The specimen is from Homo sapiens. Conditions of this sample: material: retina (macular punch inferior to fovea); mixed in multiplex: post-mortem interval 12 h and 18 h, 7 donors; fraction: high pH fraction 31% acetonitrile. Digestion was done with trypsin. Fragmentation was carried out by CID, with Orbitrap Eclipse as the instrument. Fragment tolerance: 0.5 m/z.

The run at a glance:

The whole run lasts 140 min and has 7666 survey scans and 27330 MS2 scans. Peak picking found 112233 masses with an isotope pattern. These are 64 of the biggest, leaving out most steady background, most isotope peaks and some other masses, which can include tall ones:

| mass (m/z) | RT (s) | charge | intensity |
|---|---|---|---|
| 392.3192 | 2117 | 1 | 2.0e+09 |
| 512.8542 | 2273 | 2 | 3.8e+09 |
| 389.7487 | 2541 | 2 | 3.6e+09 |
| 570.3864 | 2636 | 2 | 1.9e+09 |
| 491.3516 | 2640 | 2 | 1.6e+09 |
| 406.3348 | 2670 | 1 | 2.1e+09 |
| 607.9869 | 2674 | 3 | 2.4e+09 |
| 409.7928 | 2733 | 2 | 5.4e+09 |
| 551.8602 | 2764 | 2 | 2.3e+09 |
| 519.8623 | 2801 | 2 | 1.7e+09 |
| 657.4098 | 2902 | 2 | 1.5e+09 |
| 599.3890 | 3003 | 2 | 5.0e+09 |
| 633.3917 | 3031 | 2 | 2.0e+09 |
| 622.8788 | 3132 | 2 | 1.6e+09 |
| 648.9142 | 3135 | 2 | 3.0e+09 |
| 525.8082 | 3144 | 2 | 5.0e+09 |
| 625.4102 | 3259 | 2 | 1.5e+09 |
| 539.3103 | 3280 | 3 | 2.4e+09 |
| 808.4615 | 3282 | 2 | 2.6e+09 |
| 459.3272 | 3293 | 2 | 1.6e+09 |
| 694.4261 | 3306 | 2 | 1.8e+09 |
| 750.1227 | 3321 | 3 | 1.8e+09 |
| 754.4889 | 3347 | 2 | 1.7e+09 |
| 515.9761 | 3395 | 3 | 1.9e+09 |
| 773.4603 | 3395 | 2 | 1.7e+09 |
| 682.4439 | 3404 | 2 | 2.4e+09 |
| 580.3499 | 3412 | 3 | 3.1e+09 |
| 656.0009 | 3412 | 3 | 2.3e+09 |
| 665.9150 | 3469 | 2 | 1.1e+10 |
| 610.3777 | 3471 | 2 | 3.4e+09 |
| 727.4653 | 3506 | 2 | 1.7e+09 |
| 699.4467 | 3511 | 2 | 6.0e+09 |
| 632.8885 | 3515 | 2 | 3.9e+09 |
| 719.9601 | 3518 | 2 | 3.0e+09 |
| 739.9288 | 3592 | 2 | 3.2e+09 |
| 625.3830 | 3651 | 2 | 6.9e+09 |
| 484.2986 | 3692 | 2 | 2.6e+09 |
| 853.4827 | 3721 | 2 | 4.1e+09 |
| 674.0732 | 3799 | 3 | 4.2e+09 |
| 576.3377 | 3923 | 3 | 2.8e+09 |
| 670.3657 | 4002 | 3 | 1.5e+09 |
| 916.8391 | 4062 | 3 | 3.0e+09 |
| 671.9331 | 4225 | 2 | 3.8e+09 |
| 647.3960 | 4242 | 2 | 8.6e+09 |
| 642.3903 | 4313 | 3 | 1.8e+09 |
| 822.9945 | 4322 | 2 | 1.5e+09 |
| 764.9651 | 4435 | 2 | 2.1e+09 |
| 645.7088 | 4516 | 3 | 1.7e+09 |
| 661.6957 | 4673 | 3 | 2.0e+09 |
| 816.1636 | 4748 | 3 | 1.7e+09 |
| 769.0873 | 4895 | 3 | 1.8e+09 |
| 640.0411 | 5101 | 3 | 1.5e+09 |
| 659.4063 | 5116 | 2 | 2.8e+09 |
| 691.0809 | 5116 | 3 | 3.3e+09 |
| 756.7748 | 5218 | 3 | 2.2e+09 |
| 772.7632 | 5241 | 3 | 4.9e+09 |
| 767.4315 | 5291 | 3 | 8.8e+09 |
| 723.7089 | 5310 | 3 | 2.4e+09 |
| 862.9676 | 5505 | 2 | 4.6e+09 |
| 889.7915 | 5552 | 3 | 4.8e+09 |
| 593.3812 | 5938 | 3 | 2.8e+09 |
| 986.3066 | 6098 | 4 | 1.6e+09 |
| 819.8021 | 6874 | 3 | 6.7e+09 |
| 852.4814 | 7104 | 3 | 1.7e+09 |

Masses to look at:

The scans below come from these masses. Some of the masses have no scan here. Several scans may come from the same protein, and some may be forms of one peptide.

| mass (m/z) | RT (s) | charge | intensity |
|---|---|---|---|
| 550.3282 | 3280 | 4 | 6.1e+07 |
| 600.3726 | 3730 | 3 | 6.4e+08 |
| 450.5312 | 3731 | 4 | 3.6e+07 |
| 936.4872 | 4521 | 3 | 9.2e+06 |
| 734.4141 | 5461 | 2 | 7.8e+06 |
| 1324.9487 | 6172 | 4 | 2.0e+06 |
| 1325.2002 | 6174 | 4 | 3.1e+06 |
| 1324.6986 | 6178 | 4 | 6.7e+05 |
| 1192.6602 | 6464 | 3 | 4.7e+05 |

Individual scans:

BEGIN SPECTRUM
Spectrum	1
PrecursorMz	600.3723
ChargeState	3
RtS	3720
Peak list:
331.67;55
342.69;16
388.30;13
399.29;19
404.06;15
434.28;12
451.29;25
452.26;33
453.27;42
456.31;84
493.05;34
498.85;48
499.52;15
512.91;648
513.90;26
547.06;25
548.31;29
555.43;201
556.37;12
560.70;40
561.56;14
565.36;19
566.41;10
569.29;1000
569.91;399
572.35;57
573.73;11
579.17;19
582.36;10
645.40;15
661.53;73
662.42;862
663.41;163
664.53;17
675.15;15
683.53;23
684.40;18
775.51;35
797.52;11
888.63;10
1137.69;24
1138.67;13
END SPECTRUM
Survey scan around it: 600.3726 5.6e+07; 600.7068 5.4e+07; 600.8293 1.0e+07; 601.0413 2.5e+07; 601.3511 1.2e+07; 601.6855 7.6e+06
Putative IDs:
1) (tmtpro)-ELHINLIPNK(tmtpro), 99%
Source protein: Heat shock protein HSP 90-alpha (HSP90AA1, P07900) (or a close relative)
Peak annotations:
* 331.67 = y3²⁺
* 451.29 = y1
* 456.31 = b5²⁺
* 512.91 = b6²⁺
* 548.31 = y2-NH3
* 569.29 = b7²⁺
* 662.42 = y3
* 663.41 = y3 M+1
* 683.53 = y9²⁺
* 775.51 = y4
* 888.63 = y5
* 1137.69 = b7
* 1138.67 = b7 M+1

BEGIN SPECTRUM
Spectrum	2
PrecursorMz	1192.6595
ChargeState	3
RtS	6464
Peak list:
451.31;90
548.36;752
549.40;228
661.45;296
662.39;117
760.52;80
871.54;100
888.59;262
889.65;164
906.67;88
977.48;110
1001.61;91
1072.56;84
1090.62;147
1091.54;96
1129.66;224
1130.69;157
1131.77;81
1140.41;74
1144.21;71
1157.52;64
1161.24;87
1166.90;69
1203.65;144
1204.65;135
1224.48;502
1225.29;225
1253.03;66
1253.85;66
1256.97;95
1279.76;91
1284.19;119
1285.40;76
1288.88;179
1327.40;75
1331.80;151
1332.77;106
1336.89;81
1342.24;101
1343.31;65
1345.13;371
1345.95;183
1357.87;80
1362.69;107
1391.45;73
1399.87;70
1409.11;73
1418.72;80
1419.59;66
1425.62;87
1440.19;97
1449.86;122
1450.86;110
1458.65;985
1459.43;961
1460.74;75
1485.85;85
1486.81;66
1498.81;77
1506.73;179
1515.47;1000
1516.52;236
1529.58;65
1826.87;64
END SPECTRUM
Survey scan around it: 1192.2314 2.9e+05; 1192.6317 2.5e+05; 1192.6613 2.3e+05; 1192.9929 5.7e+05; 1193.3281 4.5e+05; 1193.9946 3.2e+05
Putative IDs:
1) (tmtpro)-NEGVSSVLLGASNADQLMENIGAIQVLPK(tmtpro), 99%
Source protein: Voltage-gated potassium channel subunit beta-2 (KCNAB2, Q13303)
Peak annotations:
* 451.31 = y1
* 548.36 = y2
* 549.40 = y2 M+1
* 661.45 = y3
* 662.39 = y3 M+1
* 760.52 = y4
* 871.54 = y5-NH3
* 888.59 = y5
* 889.65 = y5 M+1
* 977.48 = b7
* 1001.61 = y6
* 1072.56 = b8-H2O or y7
* 1090.62 = b8
* 1091.54 = b8 M+1
* 1129.66 = y8
* 1130.69 = y8 M+1
* 1203.65 = b9
* 1204.65 = b9 M+1
* 1224.48 = b21²⁺
* 1331.80 = b11
* 1332.77 = b11 M+1
* 1345.13 = b24²⁺
* 1399.87 = b25-H2O²⁺
* 1418.72 = b12
* 1419.59 = b12 M+1
* 1458.65 = b26²⁺
* 1485.85 = y11
* 1486.81 = y11 M+1

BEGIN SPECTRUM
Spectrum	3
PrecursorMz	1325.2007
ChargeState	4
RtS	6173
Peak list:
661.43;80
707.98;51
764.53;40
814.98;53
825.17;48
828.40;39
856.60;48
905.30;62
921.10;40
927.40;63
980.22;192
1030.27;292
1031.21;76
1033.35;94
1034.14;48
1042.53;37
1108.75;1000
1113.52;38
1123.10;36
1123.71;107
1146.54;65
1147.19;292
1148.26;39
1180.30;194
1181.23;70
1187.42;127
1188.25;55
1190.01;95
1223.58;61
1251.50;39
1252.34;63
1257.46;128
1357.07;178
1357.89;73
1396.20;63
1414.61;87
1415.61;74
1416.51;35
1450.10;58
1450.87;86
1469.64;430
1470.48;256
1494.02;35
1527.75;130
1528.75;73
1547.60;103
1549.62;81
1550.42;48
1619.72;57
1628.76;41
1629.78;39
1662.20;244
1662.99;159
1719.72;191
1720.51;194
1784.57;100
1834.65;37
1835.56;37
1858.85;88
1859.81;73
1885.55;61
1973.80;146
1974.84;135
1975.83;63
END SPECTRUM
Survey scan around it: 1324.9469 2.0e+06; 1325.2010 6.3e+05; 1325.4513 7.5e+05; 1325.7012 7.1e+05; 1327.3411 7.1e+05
Putative IDs:
1) (tmtpro)-SSWYVDASDVLTTEDPQC(cam)PQPLEGAWPVTLGDAQALK(tmtpro)PLK(tmtpro) isolated at M+2, 80%
Source protein: Inverted formin-2 (INF2, Q27J81), if the peptide is right
Peak annotations:
* 661.43 = y3
* 825.17 = y10²⁺
* 828.40 = b4
* 927.40 = b5
* 980.22 = y22³⁺
* 1030.27 = y14²⁺
* 1033.35 = y23³⁺
* 1042.53 = b6
* 1108.75 = y25³⁺
* 1113.52 = b7
* 1123.10 = y15²⁺
* 1180.30 = b18²⁺
* 1187.42 = y17²⁺
* 1190.01 = y27³⁺ or y5-NH3
* 1357.07 = y20²⁺
* 1414.61 = b10
* 1415.61 = b10 M+1
* 1469.64 = y22²⁺
* 1527.75 = b11
* 1528.75 = b11 M+1
* 1549.62 = y23²⁺
* 1628.76 = b12
* 1629.78 = b12 M+1
* 1662.20 = y25²⁺
* 1719.72 = y26²⁺
* 1834.65 = y28²⁺
* 1858.85 = b14
* 1859.81 = b14 M+1
* 1973.80 = b15
* 1974.84 = b15 M+1

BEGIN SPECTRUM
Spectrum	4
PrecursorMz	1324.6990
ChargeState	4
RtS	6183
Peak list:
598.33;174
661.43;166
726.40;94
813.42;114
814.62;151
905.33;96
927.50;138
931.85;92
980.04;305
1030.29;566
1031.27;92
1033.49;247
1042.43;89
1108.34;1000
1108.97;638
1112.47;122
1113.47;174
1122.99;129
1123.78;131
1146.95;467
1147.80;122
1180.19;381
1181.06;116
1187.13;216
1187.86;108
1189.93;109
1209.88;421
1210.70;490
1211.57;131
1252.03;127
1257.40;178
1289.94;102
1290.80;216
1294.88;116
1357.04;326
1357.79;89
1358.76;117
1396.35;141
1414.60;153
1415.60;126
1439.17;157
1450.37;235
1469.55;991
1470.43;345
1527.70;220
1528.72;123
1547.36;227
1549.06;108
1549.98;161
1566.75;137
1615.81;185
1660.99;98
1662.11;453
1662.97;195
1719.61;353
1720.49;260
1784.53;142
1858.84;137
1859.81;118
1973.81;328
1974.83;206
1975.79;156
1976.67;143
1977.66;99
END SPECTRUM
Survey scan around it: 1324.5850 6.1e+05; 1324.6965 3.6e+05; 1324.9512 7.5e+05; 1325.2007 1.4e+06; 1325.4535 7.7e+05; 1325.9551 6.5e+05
Putative IDs:
1) (tmtpro)-SSWYVDASDVLTTEDPQC(cam)PQPLEGAWPVTLGDAQALK(tmtpro)PLK(tmtpro), 90%
Source protein: Inverted formin-2 (INF2, Q27J81)
Peak annotations:
* 661.43 = y3
* 927.50 = b5
* 980.04 = y22³⁺
* 1030.29 = y14²⁺
* 1033.49 = y23³⁺
* 1042.43 = b6
* 1108.34 = y25³⁺
* 1113.47 = b7
* 1146.95 = y26³⁺
* 1180.19 = b18²⁺
* 1187.13 = y17²⁺
* 1189.93 = y27³⁺ or y5-NH3
* 1252.03 = y18²⁺
* 1257.40 = y29³⁺
* 1294.88 = y30³⁺
* 1357.04 = y20²⁺
* 1414.60 = b10
* 1415.60 = b10 M+1
* 1469.55 = y22²⁺
* 1527.70 = b11
* 1528.72 = b11 M+1
* 1662.11 = y25²⁺
* 1719.61 = y26²⁺
* 1858.84 = b14
* 1859.81 = b14 M+1
* 1973.81 = b15
* 1974.83 = b15 M+1

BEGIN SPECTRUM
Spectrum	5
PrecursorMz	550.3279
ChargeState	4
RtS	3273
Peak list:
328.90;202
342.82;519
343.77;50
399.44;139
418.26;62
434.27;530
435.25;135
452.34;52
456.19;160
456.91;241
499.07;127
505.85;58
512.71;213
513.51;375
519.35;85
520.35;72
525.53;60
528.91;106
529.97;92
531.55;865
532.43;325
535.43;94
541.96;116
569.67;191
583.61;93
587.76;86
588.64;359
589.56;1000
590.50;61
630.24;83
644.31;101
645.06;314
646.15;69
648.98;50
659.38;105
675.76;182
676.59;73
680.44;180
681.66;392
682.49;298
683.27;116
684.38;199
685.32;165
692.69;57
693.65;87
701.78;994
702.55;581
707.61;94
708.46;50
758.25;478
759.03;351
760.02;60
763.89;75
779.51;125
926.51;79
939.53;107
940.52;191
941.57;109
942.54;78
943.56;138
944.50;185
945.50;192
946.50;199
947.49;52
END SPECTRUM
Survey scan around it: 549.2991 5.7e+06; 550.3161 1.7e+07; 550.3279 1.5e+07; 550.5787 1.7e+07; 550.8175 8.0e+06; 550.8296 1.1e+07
Against scan 1, this peptide measures about 399.19 Da heavier. Recurring here: scan 1's b5²⁺, b6²⁺ and b7²⁺. Moved by the same mass, divided by the ion's charge: scan 1's y3²⁺ to 531.55 (y6²⁺ here).
Putative IDs:
1) (tmtpro)-ELHINLIPNK(tmtpro)QDR, 85%
Source protein: Heat shock protein HSP 90-alpha (HSP90AA1, P07900)
Peak annotations:
* 342.82 = b3²⁺
* 399.44 = b4²⁺
* 418.26 = y3
* 434.27 = b1
* 435.25 = b1 M+1
* 456.19 = b5²⁺
* 505.85 = y10³⁺
* 512.71 = b6²⁺
* 519.35 = a2
* 531.55 = y6²⁺
* 569.67 = b7²⁺
* 587.76 = y7²⁺
* 644.31 = y8²⁺
* 684.38 = b3
* 701.78 = y9²⁺
* 758.25 = y10²⁺
* 779.51 = b4-H2O

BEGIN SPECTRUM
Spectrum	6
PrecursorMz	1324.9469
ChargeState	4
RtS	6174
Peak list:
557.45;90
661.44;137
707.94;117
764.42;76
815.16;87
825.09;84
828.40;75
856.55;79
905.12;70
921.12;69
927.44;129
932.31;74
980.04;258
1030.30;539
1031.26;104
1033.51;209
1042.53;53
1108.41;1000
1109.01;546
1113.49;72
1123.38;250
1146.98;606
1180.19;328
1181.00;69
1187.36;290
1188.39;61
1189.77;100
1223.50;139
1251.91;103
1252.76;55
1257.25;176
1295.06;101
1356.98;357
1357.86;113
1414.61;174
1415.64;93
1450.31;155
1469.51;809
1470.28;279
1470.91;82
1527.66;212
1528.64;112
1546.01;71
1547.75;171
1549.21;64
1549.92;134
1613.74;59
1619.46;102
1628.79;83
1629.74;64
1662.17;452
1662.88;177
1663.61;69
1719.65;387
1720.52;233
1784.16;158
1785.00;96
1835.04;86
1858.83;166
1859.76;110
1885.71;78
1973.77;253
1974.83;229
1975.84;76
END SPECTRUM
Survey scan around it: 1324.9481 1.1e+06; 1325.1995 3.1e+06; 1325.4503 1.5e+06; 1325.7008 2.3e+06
Putative IDs:
1) (tmtpro)-SSWYVDASDVLTTEDPQC(cam)PQPLEGAWPVTLGDAQALK(tmtpro)PLK(tmtpro) isolated at M+1, 75%
2) (tmtpro)-SSWYVDASDVLTTEDPQC(cam)PQ(deam)PLEGAWPVTLGDAQALK(tmtpro)PLK(tmtpro), 10%
Source protein: Inverted formin-2 (INF2, Q27J81)
Peak annotations, taking the likeliest candidate:
* 557.45 = b7²⁺
* 661.44 = y3
* 707.94 = b10²⁺
* 764.42 = b11²⁺
* 825.09 = y10²⁺
* 828.40 = b4
* 905.12 = y20³⁺
* 927.44 = b5
* 932.31 = y12²⁺
* 980.04 = y22³⁺
* 1030.30 = y14²⁺
* 1033.51 = y23³⁺
* 1042.53 = b6
* 1108.41 = y25³⁺
* 1113.49 = b7
* 1123.38 = y15²⁺
* 1146.98 = y26³⁺
* 1180.19 = b18²⁺
* 1187.36 = y17²⁺
* 1189.77 = y5-NH3 or y27³⁺
* 1223.50 = y28³⁺
* 1251.91 = y18²⁺
* 1257.25 = y29³⁺
* 1295.06 = y30³⁺
* 1356.98 = y20²⁺
* 1414.61 = b10
* 1415.64 = b10 M+1
* 1469.51 = y22²⁺
* 1527.66 = b11
* 1528.64 = b11 M+1
* 1549.21 = y23²⁺
* 1613.74 = y24²⁺
* 1619.46 = b26²⁺
* 1628.79 = b12
* 1629.74 = b12 M+1
* 1662.17 = y25²⁺
* 1719.65 = y26²⁺
* 1784.16 = y27²⁺
* 1858.83 = b14
* 1859.76 = b14 M+1
* 1973.77 = b15
* 1974.83 = b15 M+1

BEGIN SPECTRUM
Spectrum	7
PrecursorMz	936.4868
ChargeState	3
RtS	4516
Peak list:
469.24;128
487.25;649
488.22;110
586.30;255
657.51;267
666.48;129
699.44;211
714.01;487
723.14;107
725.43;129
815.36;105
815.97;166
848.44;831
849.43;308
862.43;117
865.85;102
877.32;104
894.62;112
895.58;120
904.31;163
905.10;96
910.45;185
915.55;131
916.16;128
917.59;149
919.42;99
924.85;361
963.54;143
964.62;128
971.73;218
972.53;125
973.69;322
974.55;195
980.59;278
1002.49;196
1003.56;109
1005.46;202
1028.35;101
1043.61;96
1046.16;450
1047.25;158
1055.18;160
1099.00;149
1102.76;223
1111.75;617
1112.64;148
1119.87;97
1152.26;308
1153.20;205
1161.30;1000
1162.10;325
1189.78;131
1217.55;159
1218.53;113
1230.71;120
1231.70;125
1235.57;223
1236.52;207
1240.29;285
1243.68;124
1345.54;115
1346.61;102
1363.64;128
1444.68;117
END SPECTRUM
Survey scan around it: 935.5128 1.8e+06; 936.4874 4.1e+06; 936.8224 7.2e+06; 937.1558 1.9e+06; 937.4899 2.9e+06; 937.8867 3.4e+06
Putative IDs:
1) (tmtpro)-VLGC(cam)NPGPMTLQGTNTYLVGTGPR, 90%
Source protein: Endoribonuclease LACTB2 (LACTB2, Q53H82)
Peak annotations:
* 469.24 = y5-H2O
* 487.25 = y5
* 488.22 = y5 M+1
* 586.30 = y6
* 699.44 = y7
* 815.36 = b13²⁺
* 848.44 = b5
* 849.43 = b5 M+1
* 862.43 = y8
* 865.85 = b14²⁺
* 963.54 = y9
* 973.69 = b16²⁺
* 980.59 = y19²⁺
* 1002.49 = b7
* 1003.56 = b7 M+1
* 1046.16 = b17-H2O²⁺
* 1055.18 = b17²⁺
* 1102.76 = b18-H2O²⁺
* 1111.75 = b18²⁺
* 1152.26 = b19-H2O²⁺
* 1161.30 = b19²⁺
* 1189.78 = b20²⁺
* 1230.71 = b9
* 1235.57 = y12
* 1236.52 = y12 M+1
* 1240.29 = b21²⁺
* 1363.64 = y13
* 1444.68 = b11

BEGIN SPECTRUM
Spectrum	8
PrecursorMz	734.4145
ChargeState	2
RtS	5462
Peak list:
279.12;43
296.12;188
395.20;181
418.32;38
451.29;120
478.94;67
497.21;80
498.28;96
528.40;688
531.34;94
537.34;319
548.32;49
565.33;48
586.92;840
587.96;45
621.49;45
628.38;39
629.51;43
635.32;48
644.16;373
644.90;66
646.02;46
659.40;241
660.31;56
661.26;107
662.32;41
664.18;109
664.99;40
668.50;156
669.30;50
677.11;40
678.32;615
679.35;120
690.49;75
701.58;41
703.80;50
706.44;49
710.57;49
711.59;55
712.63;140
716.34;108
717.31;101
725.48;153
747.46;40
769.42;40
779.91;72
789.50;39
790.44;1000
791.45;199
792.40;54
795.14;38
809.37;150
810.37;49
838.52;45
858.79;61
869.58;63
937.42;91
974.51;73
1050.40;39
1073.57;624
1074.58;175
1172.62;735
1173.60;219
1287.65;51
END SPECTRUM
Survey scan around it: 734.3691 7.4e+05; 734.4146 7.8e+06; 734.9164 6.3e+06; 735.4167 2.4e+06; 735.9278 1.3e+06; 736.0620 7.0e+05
Putative IDs:
1) (tmtpro)-LLQMPSVVNY, 99%
Source protein: Inverted formin-2 (INF2, Q27J81)
Peak annotations:
* 279.12 = y2-NH3
* 296.12 = y2
* 395.20 = y3
* 418.32 = b1
* 531.34 = b2
* 659.40 = b3
* 661.26 = y6-NH3
* 662.32 = y6-NH3 M+1
* 678.32 = y6
* 679.35 = y6 M+1
* 725.48 = parent-H2O²⁺
* 790.44 = b4
* 791.45 = b4 M+1
* 809.37 = y7
* 810.37 = y7 M+1
* 869.58 = b5-H2O
* 937.42 = y8
* 974.51 = b6
* 1050.40 = y9
* 1073.57 = b7
* 1074.58 = b7 M+1
* 1172.62 = b8
* 1173.60 = b8 M+1

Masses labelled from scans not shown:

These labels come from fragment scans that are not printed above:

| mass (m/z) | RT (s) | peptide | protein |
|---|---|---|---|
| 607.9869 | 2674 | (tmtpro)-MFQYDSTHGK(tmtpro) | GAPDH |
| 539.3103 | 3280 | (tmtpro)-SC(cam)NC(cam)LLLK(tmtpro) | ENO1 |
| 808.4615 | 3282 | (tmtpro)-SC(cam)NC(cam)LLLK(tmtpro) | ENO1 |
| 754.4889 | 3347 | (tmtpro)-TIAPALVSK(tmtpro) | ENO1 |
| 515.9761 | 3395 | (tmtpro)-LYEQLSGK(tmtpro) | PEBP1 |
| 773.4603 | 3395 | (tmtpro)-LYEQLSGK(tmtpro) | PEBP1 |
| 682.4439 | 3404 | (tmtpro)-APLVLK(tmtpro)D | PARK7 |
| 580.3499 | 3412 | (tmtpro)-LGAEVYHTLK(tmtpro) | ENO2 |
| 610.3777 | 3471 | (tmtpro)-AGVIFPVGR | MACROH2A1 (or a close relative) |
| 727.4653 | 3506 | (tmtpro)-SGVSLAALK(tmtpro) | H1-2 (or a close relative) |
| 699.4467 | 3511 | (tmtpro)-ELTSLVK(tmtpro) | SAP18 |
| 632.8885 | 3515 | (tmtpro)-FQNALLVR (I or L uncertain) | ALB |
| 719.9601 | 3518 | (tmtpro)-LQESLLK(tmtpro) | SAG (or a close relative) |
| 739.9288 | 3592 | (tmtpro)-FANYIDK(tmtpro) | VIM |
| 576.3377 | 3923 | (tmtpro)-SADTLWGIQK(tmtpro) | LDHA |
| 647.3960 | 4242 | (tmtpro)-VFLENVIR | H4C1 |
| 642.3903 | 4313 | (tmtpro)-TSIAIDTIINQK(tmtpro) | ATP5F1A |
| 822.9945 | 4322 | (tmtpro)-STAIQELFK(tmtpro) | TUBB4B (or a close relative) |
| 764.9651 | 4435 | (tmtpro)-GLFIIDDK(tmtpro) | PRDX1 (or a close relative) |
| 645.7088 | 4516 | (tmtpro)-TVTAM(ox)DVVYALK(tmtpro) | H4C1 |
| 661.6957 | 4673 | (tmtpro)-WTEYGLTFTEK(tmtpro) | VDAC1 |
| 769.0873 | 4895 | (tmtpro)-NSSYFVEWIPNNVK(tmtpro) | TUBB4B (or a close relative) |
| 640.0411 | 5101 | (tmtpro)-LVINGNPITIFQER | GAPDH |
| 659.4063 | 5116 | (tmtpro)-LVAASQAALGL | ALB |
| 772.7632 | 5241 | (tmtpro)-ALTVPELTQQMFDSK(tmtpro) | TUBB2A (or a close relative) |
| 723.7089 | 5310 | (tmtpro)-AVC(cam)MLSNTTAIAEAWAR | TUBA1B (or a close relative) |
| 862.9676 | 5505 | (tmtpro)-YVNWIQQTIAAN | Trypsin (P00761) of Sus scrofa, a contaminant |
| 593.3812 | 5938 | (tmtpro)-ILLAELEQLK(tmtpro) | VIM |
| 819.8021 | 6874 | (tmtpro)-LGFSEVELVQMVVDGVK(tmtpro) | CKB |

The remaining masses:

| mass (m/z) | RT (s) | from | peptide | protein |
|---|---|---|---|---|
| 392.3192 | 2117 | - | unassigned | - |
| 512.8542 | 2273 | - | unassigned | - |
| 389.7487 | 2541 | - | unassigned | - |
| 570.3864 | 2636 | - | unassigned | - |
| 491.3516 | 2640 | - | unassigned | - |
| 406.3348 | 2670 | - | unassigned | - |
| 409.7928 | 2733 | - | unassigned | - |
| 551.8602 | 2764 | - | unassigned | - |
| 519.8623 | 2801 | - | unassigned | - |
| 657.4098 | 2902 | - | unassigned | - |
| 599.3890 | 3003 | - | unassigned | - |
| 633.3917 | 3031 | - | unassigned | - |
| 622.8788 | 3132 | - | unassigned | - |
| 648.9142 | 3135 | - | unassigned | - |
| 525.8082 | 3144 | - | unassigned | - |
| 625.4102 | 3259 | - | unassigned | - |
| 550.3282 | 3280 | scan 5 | (tmtpro)-ELHINLIPNK(tmtpro)QDR | HSP90AA1 |
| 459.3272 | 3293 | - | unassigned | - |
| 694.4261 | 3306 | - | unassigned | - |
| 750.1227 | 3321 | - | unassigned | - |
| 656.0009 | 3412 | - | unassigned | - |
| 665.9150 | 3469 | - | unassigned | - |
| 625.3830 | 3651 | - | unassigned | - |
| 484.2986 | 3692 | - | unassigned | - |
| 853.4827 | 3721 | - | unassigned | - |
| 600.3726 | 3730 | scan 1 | (tmtpro)-ELHINLIPNK(tmtpro) | HSP90AA1 (or a close relative) |
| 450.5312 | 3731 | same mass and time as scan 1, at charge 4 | (tmtpro)-ELHINLIPNK(tmtpro) | HSP90AA1 (or a close relative) |
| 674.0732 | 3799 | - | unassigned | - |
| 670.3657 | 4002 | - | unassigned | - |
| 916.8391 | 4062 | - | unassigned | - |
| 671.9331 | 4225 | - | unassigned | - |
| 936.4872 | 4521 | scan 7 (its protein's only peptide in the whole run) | (tmtpro)-VLGC(cam)NPGPMTLQGTNTYLVGTGPR | LACTB2 (rests on one peptide) |
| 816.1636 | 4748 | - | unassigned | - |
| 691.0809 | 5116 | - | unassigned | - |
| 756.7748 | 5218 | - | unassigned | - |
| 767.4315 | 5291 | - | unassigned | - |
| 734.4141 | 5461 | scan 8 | (tmtpro)-LLQMPSVVNY | INF2 |
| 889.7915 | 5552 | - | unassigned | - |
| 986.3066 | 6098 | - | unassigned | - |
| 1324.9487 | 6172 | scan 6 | (tmtpro)-SSWYVDASDVLTTEDPQC(cam)PQPLEGAWPVTLGDAQALK(tmtpro)PLK(tmtpro) isolated at M+1 (modification uncertain) | INF2 |
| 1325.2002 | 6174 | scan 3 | (tmtpro)-SSWYVDASDVLTTEDPQC(cam)PQPLEGAWPVTLGDAQALK(tmtpro)PLK(tmtpro) isolated at M+2 (uncertain) | INF2, if the peptide is right |
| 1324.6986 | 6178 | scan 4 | (tmtpro)-SSWYVDASDVLTTEDPQC(cam)PQPLEGAWPVTLGDAQALK(tmtpro)PLK(tmtpro) | INF2 |
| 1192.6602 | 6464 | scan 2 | (tmtpro)-NEGVSSVLLGASNADQLMENIGAIQVLPK(tmtpro) | KCNAB2 |
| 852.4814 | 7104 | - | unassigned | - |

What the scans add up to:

- Scans 1 and 5: 2 peptides of Heat shock protein HSP 90-alpha (HSP90AA1, P07900). These scans cover residues 75-87 of its 732 residues. 1 of the peptides could also come from a close relative.
- Scans 4, 6 and 8: 2 peptides of Inverted formin-2 (INF2, Q27J81). These scans cover residues 41-50 and 1076-1115 of its 1249 residues. Scan 3 may belong here too.